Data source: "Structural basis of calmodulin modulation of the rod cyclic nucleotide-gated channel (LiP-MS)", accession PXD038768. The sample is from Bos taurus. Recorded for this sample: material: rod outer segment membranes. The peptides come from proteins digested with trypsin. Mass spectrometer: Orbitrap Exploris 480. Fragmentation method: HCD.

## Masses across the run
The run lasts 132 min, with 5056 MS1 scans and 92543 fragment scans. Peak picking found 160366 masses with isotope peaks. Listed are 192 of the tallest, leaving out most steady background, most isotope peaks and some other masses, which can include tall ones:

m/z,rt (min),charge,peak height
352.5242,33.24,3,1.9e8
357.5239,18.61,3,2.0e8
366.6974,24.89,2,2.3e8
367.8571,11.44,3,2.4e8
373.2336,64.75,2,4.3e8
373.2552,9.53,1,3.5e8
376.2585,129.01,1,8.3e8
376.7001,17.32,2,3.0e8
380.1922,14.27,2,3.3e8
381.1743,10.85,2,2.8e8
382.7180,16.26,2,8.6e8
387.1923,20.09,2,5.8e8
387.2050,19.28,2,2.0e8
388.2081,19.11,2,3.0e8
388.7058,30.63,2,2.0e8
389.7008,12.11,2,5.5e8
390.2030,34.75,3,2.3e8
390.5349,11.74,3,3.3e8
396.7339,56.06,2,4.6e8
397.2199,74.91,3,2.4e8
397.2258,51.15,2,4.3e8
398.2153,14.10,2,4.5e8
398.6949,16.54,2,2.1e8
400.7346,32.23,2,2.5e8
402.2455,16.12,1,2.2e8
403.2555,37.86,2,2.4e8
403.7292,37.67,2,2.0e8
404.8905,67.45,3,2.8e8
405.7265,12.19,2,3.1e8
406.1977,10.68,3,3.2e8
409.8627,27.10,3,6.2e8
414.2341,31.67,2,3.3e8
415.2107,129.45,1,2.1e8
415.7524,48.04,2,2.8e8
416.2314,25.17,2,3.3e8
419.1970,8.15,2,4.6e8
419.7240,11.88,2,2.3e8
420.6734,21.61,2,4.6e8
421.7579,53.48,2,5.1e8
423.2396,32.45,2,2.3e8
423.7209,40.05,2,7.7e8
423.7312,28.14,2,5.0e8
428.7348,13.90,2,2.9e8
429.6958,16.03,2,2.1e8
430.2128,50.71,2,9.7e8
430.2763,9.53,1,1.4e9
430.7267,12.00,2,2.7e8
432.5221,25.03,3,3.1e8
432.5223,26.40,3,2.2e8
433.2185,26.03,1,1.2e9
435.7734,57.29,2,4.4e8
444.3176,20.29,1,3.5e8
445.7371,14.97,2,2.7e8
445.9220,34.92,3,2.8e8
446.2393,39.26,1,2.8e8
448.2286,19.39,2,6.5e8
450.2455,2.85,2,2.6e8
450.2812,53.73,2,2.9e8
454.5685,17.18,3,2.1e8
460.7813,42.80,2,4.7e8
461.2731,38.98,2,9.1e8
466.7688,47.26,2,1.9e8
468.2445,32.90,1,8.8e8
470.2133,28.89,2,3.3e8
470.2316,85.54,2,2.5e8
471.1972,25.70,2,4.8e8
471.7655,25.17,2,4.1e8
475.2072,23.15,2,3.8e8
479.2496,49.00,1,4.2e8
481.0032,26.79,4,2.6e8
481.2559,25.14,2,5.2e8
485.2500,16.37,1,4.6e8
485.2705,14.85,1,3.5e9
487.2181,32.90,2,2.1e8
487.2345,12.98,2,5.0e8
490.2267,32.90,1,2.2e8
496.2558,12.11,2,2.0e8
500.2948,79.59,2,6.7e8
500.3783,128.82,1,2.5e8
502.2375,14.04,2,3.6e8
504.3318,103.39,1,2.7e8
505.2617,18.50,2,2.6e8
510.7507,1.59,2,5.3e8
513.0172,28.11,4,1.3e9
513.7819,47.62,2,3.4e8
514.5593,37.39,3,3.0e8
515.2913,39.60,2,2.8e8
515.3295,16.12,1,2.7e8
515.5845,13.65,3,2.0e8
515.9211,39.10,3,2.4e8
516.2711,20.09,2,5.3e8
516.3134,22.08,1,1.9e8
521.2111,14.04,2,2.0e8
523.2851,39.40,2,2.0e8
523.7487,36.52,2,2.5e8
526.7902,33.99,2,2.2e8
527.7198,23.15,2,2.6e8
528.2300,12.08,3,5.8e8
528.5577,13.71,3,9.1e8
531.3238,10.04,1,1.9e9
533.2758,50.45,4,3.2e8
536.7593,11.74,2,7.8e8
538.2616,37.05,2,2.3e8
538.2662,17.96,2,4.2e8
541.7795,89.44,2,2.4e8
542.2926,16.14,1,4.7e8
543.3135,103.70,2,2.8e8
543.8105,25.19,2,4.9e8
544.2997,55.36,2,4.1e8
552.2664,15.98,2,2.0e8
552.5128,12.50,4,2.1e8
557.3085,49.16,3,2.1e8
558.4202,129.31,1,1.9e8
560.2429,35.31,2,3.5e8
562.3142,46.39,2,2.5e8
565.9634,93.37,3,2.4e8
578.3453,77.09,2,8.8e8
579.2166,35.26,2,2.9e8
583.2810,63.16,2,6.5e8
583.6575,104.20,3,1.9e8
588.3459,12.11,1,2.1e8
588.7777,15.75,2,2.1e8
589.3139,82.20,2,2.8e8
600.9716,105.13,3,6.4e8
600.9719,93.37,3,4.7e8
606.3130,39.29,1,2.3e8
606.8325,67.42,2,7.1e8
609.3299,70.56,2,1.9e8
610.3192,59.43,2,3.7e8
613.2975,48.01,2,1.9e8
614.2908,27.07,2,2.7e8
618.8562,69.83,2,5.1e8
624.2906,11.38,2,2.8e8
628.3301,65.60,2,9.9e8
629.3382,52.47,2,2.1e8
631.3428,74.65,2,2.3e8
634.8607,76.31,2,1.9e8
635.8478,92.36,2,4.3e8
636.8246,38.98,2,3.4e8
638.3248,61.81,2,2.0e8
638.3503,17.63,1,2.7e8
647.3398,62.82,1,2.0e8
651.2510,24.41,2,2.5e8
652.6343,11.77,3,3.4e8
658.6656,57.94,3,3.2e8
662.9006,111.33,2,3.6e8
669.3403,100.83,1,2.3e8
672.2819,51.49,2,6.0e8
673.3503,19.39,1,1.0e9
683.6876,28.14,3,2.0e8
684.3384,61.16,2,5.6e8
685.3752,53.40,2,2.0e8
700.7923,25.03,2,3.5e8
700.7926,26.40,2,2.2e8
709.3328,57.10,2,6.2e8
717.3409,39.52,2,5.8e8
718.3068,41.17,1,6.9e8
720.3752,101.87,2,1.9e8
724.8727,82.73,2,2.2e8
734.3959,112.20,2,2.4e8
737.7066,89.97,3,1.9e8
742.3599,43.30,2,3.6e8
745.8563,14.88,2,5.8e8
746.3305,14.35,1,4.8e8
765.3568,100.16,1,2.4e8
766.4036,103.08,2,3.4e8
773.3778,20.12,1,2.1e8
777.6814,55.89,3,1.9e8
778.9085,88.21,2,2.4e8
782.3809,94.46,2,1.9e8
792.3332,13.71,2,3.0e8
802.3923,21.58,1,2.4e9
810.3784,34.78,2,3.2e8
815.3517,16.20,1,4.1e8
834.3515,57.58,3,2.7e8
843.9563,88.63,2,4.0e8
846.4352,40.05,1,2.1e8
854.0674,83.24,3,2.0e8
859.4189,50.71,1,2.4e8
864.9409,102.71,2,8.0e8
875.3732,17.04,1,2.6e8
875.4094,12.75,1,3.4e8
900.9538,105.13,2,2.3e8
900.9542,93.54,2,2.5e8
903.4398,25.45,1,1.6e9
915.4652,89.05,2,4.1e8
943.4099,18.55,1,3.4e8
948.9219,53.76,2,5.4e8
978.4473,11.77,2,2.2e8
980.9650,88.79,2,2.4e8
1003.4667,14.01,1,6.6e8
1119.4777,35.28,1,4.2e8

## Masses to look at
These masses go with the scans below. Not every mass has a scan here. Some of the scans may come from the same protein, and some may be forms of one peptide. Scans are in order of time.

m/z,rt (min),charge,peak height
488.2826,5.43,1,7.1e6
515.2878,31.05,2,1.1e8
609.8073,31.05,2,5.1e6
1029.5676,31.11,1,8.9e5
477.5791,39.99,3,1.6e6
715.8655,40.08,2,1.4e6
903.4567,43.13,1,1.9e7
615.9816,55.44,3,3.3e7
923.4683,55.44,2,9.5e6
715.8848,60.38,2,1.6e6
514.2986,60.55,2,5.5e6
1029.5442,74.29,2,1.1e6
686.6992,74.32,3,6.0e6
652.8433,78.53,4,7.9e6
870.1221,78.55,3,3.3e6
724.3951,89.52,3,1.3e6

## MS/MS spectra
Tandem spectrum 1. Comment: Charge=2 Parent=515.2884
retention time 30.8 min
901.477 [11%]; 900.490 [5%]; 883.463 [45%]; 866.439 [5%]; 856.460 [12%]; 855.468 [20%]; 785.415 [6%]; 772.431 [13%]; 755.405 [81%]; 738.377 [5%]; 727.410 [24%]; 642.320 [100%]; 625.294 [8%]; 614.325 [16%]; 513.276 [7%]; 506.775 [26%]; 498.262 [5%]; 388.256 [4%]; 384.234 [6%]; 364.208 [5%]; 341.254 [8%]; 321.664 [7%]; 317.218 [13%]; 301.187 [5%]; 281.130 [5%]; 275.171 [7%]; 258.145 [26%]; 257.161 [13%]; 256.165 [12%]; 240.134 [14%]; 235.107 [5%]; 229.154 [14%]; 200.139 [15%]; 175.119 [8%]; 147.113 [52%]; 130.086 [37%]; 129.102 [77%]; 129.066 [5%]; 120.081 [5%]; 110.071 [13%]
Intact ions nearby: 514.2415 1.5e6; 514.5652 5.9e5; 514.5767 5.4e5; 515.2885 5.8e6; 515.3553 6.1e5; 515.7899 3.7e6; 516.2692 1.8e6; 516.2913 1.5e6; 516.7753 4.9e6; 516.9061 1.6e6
Leading candidate: NLREELQK - almost certain
From: Regulator of G-protein signaling 9-binding protein (RGS9BP, Q8MJG0)
Explained peaks: {"642.320": "b5+", "755.405": "b6+", "129.102": "y1-H2O+", "147.113": "y1+", "883.463": "b7+", "130.086": "y1-NH3+", "506.775": "precursor-NH3++", "258.145": "y2-NH3+", "727.410": "a6+", "855.468": "a7+", "614.325": "a5+", "200.139": "a2+", "257.161": "y2-H2O+", "625.294": "b5-NH3+", "513.276": "b4+", "275.171": "y2+", "321.664": "b5++", "785.415": "y6-NH3+", "384.234": "b3+", "738.377": "b6-NH3+", "866.439": "b7-NH3+", "388.256": "y3+"}

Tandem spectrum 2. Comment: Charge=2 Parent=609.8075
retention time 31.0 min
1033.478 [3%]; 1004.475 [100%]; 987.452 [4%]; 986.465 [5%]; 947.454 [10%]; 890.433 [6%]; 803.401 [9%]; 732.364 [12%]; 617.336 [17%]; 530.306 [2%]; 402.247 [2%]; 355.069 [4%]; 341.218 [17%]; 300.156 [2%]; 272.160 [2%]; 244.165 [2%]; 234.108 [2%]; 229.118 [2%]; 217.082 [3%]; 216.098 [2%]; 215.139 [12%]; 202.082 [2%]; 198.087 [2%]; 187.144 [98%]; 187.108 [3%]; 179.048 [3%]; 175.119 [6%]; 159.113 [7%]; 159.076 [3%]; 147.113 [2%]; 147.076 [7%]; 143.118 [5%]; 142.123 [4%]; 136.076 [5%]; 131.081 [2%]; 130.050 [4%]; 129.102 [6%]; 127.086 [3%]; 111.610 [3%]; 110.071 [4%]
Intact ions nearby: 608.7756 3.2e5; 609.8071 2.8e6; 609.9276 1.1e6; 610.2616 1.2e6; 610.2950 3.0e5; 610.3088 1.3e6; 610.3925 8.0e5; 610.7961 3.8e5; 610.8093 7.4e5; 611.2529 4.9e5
Leading candidate: TIGGSADSQNLR - almost certain
From: Regulator of G-protein signaling 9-binding protein (RGS9BP, Q8MJG0)
Explained peaks: {"1004.475": "y10+", "187.144": "a2+", "617.336": "y5+", "215.139": "b2+", "732.364": "y6+", "947.454": "y9+", "803.401": "y7+", "890.433": "y8+", "175.119": "y1+", "986.465": "y10-H2O+", "987.452": "y10-NH3+", "159.076": "internal-SA", "272.160": "b3+", "216.098": "internal-SQ", "530.306": "y4+", "131.081": "internal-SA-CO", "202.082": "internal-GGS", "402.247": "y3+", "244.165": "a3+", "198.087": "internal-SQ-H2O"}

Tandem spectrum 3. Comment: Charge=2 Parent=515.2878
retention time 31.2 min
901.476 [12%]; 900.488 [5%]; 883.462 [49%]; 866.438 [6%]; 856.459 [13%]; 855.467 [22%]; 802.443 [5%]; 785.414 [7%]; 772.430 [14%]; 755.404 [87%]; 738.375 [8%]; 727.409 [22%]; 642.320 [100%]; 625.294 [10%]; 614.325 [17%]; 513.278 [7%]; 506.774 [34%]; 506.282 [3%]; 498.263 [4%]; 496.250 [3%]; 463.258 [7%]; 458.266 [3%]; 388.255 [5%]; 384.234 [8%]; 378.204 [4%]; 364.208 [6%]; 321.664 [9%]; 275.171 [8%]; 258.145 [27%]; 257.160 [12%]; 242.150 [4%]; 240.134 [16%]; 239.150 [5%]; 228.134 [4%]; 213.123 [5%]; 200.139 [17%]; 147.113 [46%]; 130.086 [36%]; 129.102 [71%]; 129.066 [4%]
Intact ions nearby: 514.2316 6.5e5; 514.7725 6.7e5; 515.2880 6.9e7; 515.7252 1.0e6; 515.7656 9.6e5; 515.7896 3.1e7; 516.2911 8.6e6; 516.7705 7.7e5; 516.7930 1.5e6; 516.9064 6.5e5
The same precursor as scan 1 and at about the same time. Shared peaks include scan 1's b4+, b5+, b5++, b6+, b7+, y1+, y2+ and y3+.
Leading candidate: NLREELQK - almost certain
From: Regulator of G-protein signaling 9-binding protein (RGS9BP, Q8MJG0)
Explained peaks: {"642.320": "b5+", "755.404": "b6+", "129.102": "y1-H2O+", "883.462": "b7+", "147.113": "y1+", "130.086": "y1-NH3+", "506.774": "precursor-NH3++", "258.145": "y2-NH3+", "727.409": "a6+", "855.467": "a7+", "614.325": "a5+", "200.139": "a2+", "257.160": "y2-H2O+", "625.294": "b5-NH3+", "321.664": "b5++", "384.234": "b3+", "738.375": "b6-NH3+", "275.171": "y2+", "513.278": "b4+", "785.414": "y6-NH3+", "866.438": "b7-NH3+", "802.443": "y6+", "388.255": "y3+", "378.204": "b6++", "228.134": "b2+", "242.150": "internal-LQ", "506.282": "precursor-H2O++", "458.266": "y7++", "496.250": "b4-NH3+"}

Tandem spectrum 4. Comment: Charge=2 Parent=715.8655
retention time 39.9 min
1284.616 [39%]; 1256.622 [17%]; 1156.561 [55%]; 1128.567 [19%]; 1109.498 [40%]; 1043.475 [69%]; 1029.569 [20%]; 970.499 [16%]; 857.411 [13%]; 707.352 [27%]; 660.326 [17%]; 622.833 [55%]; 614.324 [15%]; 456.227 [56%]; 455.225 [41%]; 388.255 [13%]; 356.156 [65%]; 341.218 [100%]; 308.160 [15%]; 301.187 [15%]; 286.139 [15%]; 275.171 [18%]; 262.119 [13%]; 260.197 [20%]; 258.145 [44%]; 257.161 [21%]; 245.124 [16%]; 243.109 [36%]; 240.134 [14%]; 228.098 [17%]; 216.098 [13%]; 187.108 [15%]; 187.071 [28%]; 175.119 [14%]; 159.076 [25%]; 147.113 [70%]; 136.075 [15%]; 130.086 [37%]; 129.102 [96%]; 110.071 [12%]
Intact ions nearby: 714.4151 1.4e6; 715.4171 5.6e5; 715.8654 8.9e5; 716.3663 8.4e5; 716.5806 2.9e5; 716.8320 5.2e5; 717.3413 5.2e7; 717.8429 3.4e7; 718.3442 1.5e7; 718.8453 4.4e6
Relative to scan 1, the neutral mass is about 401.15 Da heavier. Recurring here: that scan's y1+, y2+ and y3+. Moved by the same mass: that scan's b5+ to 1043.475 (b9+ here), b6+ to 1156.561 (b10+ here), b7+ to 1284.616 (b11+ here).
Leading candidate: ADSQNLREELQK - highly likely
From: Regulator of G-protein signaling 9-binding protein (RGS9BP, Q8MJG0)
Explained peaks: {"129.102": "y1-H2O+", "147.113": "y1+", "1043.475": "b9+", "622.833": "y10++", "1156.561": "b10+", "258.145": "y2-NH3+", "1284.616": "b11+", "130.086": "y1-NH3+", "243.109": "internal-QN", "187.071": "b2+", "707.352": "precursor-NH3++", "159.076": "a2+", "257.161": "y2-H2O+", "1029.569": "y8+", "1128.567": "a10+", "275.171": "y2+", "1256.622": "a11+", "614.324": "y10-NH3++", "216.098": "internal-SQ", "388.255": "y3+"}

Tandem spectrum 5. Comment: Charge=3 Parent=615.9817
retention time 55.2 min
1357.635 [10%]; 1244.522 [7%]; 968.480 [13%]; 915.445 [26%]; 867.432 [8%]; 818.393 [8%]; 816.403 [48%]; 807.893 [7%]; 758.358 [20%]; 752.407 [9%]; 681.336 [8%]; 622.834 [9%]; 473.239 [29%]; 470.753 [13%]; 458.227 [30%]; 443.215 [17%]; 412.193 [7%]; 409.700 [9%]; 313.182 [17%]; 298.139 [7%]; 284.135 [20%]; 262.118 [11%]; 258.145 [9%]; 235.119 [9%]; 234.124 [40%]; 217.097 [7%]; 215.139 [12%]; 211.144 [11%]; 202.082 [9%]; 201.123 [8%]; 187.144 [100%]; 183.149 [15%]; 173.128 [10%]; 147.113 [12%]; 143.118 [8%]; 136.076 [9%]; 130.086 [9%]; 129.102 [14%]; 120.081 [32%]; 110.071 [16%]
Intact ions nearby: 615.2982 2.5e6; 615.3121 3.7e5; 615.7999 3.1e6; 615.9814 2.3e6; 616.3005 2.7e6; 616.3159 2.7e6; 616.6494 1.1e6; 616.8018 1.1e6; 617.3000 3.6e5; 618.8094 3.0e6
Leading candidate: TIGGSADSQNLREELQK - about even
From: Regulator of G-protein signaling 9-binding protein (RGS9BP, Q8MJG0), if the peptide is right
Explained peaks: {"187.144": "a2+", "816.403": "y15++", "129.102": "y1-H2O+", "215.139": "b2+", "147.113": "y1+", "622.834": "y10++", "202.082": "internal-GGS", "258.145": "y2-NH3+", "130.086": "y1-NH3+", "807.893": "y15-NH3++"}

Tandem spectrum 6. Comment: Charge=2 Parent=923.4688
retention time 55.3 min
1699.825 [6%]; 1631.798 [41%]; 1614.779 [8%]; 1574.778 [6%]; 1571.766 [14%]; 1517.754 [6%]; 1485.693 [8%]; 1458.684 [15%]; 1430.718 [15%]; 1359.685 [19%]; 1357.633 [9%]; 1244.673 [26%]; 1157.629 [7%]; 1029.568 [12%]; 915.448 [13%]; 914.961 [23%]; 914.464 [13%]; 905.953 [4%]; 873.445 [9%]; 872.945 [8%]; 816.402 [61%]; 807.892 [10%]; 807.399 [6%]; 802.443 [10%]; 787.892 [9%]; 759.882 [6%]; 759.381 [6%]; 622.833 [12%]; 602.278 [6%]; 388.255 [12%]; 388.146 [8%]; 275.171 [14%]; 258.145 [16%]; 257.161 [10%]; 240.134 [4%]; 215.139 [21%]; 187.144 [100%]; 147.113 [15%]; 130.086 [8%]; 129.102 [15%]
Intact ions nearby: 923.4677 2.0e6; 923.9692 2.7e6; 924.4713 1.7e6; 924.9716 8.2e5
Compared with scan 4, this peptide measures about 415.21 Da heavier. Recurring here: scan 4's y1+, y2+, y3+, y8+ and y10++. Moved by the same mass: scan 4's b2+ to 602.278 (b7+ here), b9+ to 1458.684 (b14+ here), b10+ to 1571.766 (b15+ here), b11+ to 1699.825 (b16+ here).
Leading candidate: TIGGSADSQNLREELQK - almost certain
From: Regulator of G-protein signaling 9-binding protein (RGS9BP, Q8MJG0)
Explained peaks: {"187.144": "a2+", "816.402": "y15++", "1631.798": "y15+", "914.961": "precursor-NH3++", "215.139": "b2+", "1359.685": "y11+", "258.145": "y2-NH3+", "147.113": "y1+", "129.102": "y1-H2O+", "1458.684": "b14+", "1430.718": "y12+", "1571.766": "b15+", "275.171": "y2+", "914.464": "precursor-H2O++", "1029.568": "y8+", "388.255": "y3+", "622.833": "y10++", "807.892": "y15-NH3++", "257.161": "y2-H2O+", "802.443": "y6+", "873.445": "y16++ isotope", "787.892": "y14++", "1614.779": "y15-NH3+", "872.945": "y16++", "130.086": "y1-NH3+", "1157.629": "y9+", "1517.754": "y13+", "807.399": "y15-H2O++", "602.278": "b7+", "759.882": "y13++ isotope", "1574.778": "y14+", "1699.825": "b16+", "759.381": "y13++"}

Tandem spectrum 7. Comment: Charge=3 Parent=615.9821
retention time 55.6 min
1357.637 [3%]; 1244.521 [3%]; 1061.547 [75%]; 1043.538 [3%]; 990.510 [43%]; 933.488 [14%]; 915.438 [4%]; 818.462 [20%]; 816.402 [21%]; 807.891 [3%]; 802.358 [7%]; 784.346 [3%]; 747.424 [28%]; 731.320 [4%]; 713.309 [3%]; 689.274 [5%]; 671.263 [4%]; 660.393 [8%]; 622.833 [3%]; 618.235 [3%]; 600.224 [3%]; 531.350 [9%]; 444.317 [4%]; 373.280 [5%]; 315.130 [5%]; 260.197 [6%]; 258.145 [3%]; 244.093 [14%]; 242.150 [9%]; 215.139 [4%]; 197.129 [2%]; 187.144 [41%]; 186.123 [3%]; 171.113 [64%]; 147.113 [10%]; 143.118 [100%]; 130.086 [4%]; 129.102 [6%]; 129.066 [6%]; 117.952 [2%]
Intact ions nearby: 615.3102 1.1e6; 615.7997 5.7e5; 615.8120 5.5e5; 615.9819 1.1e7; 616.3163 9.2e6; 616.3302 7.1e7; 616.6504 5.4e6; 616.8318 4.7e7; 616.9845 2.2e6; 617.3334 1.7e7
Same neutral mass as scan 6, in a different charge state and at about the same time. Recurring here: scan 6's b2+, y1+, y10++ and y15++.
Leading candidate: TIGGSADSQNLREELQK - about even
From: Regulator of G-protein signaling 9-binding protein (RGS9BP, Q8MJG0), if the peptide is right
Explained peaks: {"187.144": "a2+", "816.402": "y15++", "147.113": "y1+", "129.102": "y1-H2O+", "215.139": "b2+", "130.086": "y1-NH3+", "622.833": "y10++", "807.891": "y15-NH3++", "258.145": "y2-NH3+", "197.129": "b2-H2O+"}

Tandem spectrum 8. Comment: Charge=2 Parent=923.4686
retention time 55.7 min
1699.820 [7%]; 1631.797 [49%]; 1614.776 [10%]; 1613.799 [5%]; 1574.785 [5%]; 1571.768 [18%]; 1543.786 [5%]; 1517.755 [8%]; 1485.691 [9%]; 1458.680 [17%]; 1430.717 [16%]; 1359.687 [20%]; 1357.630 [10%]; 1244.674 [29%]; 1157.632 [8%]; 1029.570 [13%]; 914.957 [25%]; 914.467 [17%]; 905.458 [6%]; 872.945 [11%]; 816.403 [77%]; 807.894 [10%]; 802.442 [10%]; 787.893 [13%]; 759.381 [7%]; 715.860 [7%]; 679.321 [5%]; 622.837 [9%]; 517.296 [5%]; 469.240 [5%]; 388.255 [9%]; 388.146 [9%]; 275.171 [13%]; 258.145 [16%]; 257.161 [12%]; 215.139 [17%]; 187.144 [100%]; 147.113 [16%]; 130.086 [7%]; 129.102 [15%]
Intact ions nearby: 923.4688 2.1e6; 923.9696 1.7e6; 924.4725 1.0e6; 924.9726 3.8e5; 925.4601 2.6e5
Same precursor as scan 6 and at about the same time. Shared peaks include scan 6's y12+, y13+, y13++, y14+, y14++, y15+, y15++ and y16++.
Leading candidate: TIGGSADSQNLREELQK - almost certain
From: Regulator of G-protein signaling 9-binding protein (RGS9BP, Q8MJG0)
Explained peaks: {"187.144": "a2+", "816.403": "y15++", "1631.797": "y15+", "914.957": "precursor-NH3++", "1359.687": "y11+", "1571.768": "b15+", "914.467": "precursor-H2O++", "215.139": "b2+", "1458.680": "b14+", "1430.717": "y12+", "147.113": "y1+", "258.145": "y2-NH3+", "129.102": "y1-H2O+", "787.893": "y14++", "275.171": "y2+", "1029.570": "y8+", "257.161": "y2-H2O+", "872.945": "y16++", "807.894": "y15-NH3++", "1614.776": "y15-NH3+", "802.442": "y6+", "622.837": "y10++", "388.255": "y3+", "1157.632": "y9+", "1517.755": "y13+", "1699.820": "b16+", "759.381": "y13++", "715.860": "y12++", "130.086": "y1-NH3+", "1613.799": "y15-H2O+", "517.296": "y4+", "1574.785": "y14+", "469.240": "b6-H2O+"}

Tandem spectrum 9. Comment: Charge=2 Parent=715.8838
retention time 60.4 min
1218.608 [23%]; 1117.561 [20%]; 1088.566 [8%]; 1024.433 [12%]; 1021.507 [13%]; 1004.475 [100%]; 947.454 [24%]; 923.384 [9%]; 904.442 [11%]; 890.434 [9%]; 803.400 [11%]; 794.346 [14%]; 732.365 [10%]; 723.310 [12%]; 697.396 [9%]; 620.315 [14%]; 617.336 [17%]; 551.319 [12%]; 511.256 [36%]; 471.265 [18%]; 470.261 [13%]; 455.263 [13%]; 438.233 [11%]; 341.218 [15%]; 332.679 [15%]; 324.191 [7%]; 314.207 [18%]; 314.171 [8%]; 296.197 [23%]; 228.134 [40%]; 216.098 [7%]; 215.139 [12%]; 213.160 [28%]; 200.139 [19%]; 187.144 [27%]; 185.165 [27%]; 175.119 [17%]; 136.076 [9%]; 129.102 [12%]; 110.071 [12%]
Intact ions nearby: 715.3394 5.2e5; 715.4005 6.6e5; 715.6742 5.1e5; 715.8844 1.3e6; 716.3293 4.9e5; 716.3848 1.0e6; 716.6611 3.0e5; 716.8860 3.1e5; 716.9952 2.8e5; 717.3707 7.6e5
Against scan 2, this peptide measures about 212.15 Da heavier. The peaks in common include that scan's y1+, y5+, y6+, y7+, y8+, y9+ and y10+.
Leading candidate: VLTIGGSADSQNLR - almost certain
From: Regulator of G-protein signaling 9-binding protein (RGS9BP, Q8MJG0)
Explained peaks: {"1004.475": "y10+", "228.134": "internal-NL", "213.160": "b2+", "187.144": "internal-LT-CO", "185.165": "a2+", "947.454": "y9+", "296.197": "b3-H2O+", "1218.608": "y12+", "1117.561": "y11+", "200.139": "internal-NL-CO", "314.207": "b3+", "617.336": "y5+", "175.119": "y1+", "215.139": "internal-LT", "803.400": "y7+", "732.365": "y6+", "890.434": "y8+", "216.098": "internal-SQ"}

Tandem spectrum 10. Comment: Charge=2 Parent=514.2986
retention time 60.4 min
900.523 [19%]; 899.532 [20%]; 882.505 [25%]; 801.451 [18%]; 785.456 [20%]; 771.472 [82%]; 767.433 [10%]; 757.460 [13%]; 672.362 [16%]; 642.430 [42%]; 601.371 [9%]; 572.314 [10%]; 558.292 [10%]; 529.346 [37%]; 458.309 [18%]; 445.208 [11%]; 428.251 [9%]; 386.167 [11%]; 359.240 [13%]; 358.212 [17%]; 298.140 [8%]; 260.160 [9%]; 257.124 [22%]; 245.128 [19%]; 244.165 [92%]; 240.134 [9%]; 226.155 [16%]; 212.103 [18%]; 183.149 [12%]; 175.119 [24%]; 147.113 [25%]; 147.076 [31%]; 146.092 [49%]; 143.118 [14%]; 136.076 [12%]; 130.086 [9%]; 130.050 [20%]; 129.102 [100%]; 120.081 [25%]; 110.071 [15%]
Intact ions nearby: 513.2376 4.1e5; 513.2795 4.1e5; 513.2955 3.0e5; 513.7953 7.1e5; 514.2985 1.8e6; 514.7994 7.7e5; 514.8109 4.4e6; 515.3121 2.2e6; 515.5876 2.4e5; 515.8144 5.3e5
Leading candidate: [Carbamidomethyl]-AQELAVAIR - highly likely
From: Regulator of G-protein signaling 9-binding protein (RGS9BP, Q8MJG0)
Explained peaks: {"771.472": "y7+", "642.430": "y6+", "529.346": "y5+", "882.505": "y8-NH3+", "175.119": "y1+", "257.124": "b2+", "899.532": "y8+", "458.309": "y4+", "359.240": "y3+", "386.167": "b3+"}

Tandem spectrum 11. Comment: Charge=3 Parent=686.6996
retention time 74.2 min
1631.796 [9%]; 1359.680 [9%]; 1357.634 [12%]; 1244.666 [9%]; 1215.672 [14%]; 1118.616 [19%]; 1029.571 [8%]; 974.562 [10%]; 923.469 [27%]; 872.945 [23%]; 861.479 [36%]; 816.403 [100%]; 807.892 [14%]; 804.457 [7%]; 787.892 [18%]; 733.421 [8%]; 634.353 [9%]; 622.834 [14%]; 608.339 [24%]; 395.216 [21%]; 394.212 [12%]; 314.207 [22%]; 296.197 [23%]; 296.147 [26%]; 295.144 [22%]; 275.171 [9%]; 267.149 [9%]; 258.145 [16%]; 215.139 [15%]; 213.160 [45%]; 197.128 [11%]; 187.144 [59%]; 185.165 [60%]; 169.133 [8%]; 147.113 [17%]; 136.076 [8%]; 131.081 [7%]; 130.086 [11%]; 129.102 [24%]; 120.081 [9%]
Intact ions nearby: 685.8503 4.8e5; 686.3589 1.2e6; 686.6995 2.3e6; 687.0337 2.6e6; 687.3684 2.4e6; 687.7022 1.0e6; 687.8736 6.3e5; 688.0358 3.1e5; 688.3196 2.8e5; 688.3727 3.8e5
Relative to scan 6, this peptide measures about 212.15 Da heavier. Recurring here: that scan's y2+, y8+, y10++, y11+, y14++, y15+, y15++ and y16++.
Leading candidate: VLTIGGSADSQNLREELQK - almost certain
From: Regulator of G-protein signaling 9-binding protein (RGS9BP, Q8MJG0)
Explained peaks: {"816.403": "y15++", "185.165": "a2+", "187.144": "internal-LT-CO", "213.160": "b2+", "923.469": "y17++", "129.102": "y1-H2O+", "872.945": "y16++", "296.197": "b3-H2O+", "314.207": "b3+", "787.892": "y14++", "147.113": "y1+", "258.145": "y2-NH3+", "215.139": "internal-LT", "807.892": "y15-NH3++", "622.834": "y10++", "197.128": "internal-LT-H2O", "130.086": "y1-NH3+", "1244.666": "y10+", "1359.680": "y11+", "1631.796": "y15+", "275.171": "y2+", "1029.571": "y8+"}

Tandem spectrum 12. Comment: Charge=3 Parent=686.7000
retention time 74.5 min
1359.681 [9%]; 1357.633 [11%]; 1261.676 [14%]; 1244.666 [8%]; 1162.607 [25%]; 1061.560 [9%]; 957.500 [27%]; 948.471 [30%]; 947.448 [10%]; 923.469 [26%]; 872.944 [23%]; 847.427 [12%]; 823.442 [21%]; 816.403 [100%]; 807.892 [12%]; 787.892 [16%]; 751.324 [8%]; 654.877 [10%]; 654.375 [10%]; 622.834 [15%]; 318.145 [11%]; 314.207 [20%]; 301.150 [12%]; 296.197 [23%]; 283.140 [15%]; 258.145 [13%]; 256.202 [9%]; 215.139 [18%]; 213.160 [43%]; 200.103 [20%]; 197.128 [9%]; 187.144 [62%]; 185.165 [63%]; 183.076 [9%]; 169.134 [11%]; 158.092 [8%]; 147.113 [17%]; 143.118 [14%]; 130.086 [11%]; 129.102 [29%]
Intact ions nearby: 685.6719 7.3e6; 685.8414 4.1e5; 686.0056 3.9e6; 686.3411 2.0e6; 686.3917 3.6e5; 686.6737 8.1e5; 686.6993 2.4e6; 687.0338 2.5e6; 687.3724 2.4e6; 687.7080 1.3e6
The same precursor as scan 11 and at about the same time. The peaks in common include that scan's y1+, y10+, y10++, y11+, y14++, y15++, y16++ and y17++.
Leading candidate: VLTIGGSADSQNLREELQK - highly likely
From: Regulator of G-protein signaling 9-binding protein (RGS9BP, Q8MJG0)
Explained peaks: {"816.403": "y15++", "185.165": "a2+", "187.144": "internal-LT-CO", "213.160": "b2+", "129.102": "y1-H2O+", "923.469": "y17++", "872.944": "y16++", "296.197": "b3-H2O+", "314.207": "b3+", "215.139": "internal-LT", "147.113": "y1+", "787.892": "y14++", "622.834": "y10++", "258.145": "y2-NH3+", "807.892": "y15-NH3++", "130.086": "y1-NH3+", "197.128": "internal-LT-H2O", "1359.681": "y11+", "1244.666": "y10+"}

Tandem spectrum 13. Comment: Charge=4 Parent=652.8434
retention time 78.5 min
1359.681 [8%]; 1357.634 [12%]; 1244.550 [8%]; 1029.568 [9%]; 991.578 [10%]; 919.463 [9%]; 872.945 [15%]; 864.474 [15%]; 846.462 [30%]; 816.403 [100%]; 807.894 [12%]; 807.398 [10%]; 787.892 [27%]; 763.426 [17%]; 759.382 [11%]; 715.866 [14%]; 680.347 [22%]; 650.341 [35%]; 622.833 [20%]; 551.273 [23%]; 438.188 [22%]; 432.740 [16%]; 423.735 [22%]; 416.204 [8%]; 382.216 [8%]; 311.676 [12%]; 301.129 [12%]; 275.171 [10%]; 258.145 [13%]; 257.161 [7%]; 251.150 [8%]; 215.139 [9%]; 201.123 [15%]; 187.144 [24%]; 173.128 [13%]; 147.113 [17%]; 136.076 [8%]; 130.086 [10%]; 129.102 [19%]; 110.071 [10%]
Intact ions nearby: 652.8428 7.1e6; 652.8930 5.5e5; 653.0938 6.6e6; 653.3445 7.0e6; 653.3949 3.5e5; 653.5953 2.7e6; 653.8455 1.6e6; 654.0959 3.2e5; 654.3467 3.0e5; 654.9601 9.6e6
Relative to scan 12, the neutral mass is about 550.27 Da heavier. The peaks in common include that scan's y1+, y10++, y11+, y14++, y15++ and y16++. Moved by the same mass: scan 12's b2+ to 763.426 (b6+ here), b3+ to 864.474 (b7+ here).
Leading candidate: YHHLVLTIGGSADSQNLREELQK - almost certain
From: Regulator of G-protein signaling 9-binding protein (RGS9BP, Q8MJG0)
Explained peaks: {"816.403": "y15++", "650.341": "b5+", "846.462": "b7-H2O+", "787.892": "y14++", "187.144": "internal-LT-CO", "551.273": "b4+", "423.735": "b7-H2O++", "438.188": "b3+", "680.347": "y11++", "622.833": "y10++", "129.102": "y1-H2O+", "763.426": "b6+", "147.113": "y1+", "432.740": "b7++", "864.474": "b7+", "872.945": "y16++", "715.866": "y12++", "258.145": "y2-NH3+", "807.894": "y15-NH3++", "301.129": "b2+", "759.382": "y13++", "130.086": "y1-NH3+", "110.071": "imm. H", "807.398": "y15-H2O++", "275.171": "y2+", "215.139": "internal-LT", "1029.568": "y8+", "382.216": "b6++", "1359.681": "y11+", "136.076": "imm. Y", "251.150": "internal-HL", "257.161": "y2-H2O+"}

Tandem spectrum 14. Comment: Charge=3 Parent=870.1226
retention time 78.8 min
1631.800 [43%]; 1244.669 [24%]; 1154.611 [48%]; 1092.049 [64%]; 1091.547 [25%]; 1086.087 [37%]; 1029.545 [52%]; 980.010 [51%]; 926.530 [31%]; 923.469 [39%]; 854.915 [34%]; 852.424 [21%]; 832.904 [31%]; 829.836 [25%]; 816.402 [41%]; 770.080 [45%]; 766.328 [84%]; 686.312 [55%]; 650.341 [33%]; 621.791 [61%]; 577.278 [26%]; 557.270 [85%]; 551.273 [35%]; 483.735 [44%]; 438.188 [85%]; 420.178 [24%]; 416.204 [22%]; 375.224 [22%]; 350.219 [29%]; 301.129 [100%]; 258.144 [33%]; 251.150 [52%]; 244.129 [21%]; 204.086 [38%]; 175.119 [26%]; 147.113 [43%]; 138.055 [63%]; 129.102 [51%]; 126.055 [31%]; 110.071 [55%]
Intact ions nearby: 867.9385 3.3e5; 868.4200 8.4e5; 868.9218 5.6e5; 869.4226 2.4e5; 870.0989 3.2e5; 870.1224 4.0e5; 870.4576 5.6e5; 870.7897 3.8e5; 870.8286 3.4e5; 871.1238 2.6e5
Same neutral mass as scan 13, in a different charge state and at about the same time. Shared peaks include that scan's b2+, b3+, b4+, b5+, y1+ and y15++.
Leading candidate: YHHLVLTIGGSADSQNLREELQK - highly likely
From: Regulator of G-protein signaling 9-binding protein (RGS9BP, Q8MJG0)
Explained peaks: {"301.129": "b2+", "438.188": "b3+", "110.071": "imm. H", "251.150": "internal-HL", "1029.545": "y19++", "980.010": "y18++", "129.102": "y1-H2O+", "1154.611": "y21++", "770.080": "y21+++", "147.113": "y1+", "1631.800": "y15+", "816.402": "y15++", "923.469": "y17++", "1086.087": "y20++", "551.273": "b4+", "650.341": "b5+", "258.144": "y2-NH3+", "350.219": "internal-HLV", "1244.669": "y10+", "420.178": "b3-H2O+"}

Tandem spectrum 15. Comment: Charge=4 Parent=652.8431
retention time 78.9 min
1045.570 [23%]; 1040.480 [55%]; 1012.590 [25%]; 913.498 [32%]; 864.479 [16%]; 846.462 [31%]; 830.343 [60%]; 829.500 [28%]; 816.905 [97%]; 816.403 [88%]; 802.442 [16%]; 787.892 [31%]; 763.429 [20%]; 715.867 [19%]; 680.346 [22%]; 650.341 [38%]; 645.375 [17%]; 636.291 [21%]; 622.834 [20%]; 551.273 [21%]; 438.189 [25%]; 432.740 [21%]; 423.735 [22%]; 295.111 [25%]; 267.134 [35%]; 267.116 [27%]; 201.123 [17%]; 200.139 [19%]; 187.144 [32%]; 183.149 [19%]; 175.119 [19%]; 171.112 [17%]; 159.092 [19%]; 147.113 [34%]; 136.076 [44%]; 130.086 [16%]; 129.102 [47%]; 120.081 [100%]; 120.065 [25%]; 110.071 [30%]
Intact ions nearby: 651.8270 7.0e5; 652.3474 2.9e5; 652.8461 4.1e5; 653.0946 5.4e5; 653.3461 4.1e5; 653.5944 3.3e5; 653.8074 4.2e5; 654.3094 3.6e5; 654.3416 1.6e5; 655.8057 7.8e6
The same precursor as scan 13 and at about the same time. Recurring here: scan 13's b7+, b7++, y1+, y10++, y11++, y12++, y14++ and y15++.
Leading candidate: YHHLVLTIGGSADSQNLREELQK - almost certain
From: Regulator of G-protein signaling 9-binding protein (RGS9BP, Q8MJG0)
Explained peaks: {"816.905": "y15++ isotope", "816.403": "y15++", "129.102": "y1-H2O+", "136.076": "imm. Y", "650.341": "b5+", "267.134": "b4-H2O++", "147.113": "y1+", "787.892": "y14++", "846.462": "b7-H2O+", "110.071": "imm. H", "438.189": "b3+", "680.346": "y11++", "423.735": "b7-H2O++", "551.273": "b4+", "432.740": "b7++", "622.834": "y10++", "763.429": "b6+", "715.867": "y12++", "171.112": "internal-IG", "130.086": "y1-NH3+", "802.442": "y6+", "864.479": "b7+"}

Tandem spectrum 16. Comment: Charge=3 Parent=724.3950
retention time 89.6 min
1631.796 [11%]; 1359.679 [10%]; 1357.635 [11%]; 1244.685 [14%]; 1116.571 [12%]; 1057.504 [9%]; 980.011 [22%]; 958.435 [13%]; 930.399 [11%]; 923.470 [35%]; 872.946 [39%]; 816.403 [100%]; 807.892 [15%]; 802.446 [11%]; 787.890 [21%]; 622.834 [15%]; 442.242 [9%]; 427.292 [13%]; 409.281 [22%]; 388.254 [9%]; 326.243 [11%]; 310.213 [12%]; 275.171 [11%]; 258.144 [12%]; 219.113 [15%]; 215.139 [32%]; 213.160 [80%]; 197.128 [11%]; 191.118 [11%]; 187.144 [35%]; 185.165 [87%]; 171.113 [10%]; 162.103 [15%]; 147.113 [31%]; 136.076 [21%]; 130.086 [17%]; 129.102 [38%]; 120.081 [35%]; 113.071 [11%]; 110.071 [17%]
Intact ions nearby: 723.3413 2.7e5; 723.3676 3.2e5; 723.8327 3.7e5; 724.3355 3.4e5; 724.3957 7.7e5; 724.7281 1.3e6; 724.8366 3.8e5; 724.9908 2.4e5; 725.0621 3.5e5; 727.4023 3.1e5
Relative to scan 12, this peptide measures about 113.08 Da heavier. The peaks in common include that scan's y1+, y10++, y11+, y14++, y15++, y16++ and y17++. Moved by the same mass: that scan's b2+ to 326.243 (b3+ here), b3+ to 427.292 (b4+ here).
Leading candidate: LVLTIGGSADSQNLREELQK - almost certain
From: Regulator of G-protein signaling 9-binding protein (RGS9BP, Q8MJG0)
Explained peaks: {"816.403": "y15++", "185.165": "a2+", "213.160": "b2+", "872.946": "y16++", "129.102": "y1-H2O+", "187.144": "internal-LT-CO", "923.470": "y17++", "215.139": "internal-LT", "147.113": "y1+", "980.011": "y18++", "409.281": "b4-H2O+", "787.890": "y14++", "130.086": "y1-NH3+", "807.892": "y15-NH3++", "622.834": "y10++", "427.292": "b4+", "258.144": "y2-NH3+", "1631.796": "y15+", "275.171": "y2+", "326.243": "b3+", "197.128": "internal-LT-H2O", "802.446": "y6+", "171.113": "internal-IG", "1359.679": "y11+", "388.254": "y3+"}

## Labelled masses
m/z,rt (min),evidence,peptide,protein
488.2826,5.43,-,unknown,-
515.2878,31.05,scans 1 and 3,NLREELQK,RGS9BP
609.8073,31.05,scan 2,TIGGSADSQNLR,RGS9BP
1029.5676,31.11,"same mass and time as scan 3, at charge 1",NLREELQK,RGS9BP
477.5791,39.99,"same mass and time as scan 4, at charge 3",ADSQNLREELQK,RGS9BP
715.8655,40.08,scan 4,ADSQNLREELQK,RGS9BP
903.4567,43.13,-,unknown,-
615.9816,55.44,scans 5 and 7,TIGGSADSQNLREELQK (uncertain),"RGS9BP, if the peptide is right"
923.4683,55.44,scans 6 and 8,TIGGSADSQNLREELQK,RGS9BP
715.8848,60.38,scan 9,VLTIGGSADSQNLR,RGS9BP
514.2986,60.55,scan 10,[Carbamidomethyl]-AQELAVAIR,RGS9BP
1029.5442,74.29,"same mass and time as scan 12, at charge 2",VLTIGGSADSQNLREELQK,RGS9BP
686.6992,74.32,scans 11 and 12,VLTIGGSADSQNLREELQK,RGS9BP
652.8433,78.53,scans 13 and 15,YHHLVLTIGGSADSQNLREELQK,RGS9BP
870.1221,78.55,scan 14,YHHLVLTIGGSADSQNLREELQK,RGS9BP
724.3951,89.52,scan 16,LVLTIGGSADSQNLREELQK,RGS9BP

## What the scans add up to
- Scans 1, 2, 3, 4, 6, 8, 9, 10, 11, 12, 13, 14, 15 and 16: 9 peptides of Regulator of G-protein signaling 9-binding protein (RGS9BP, Q8MJG0). These scans cover residues 20-42 and 47-55 of its 237 residues. Scans 5 and 7 may belong here too.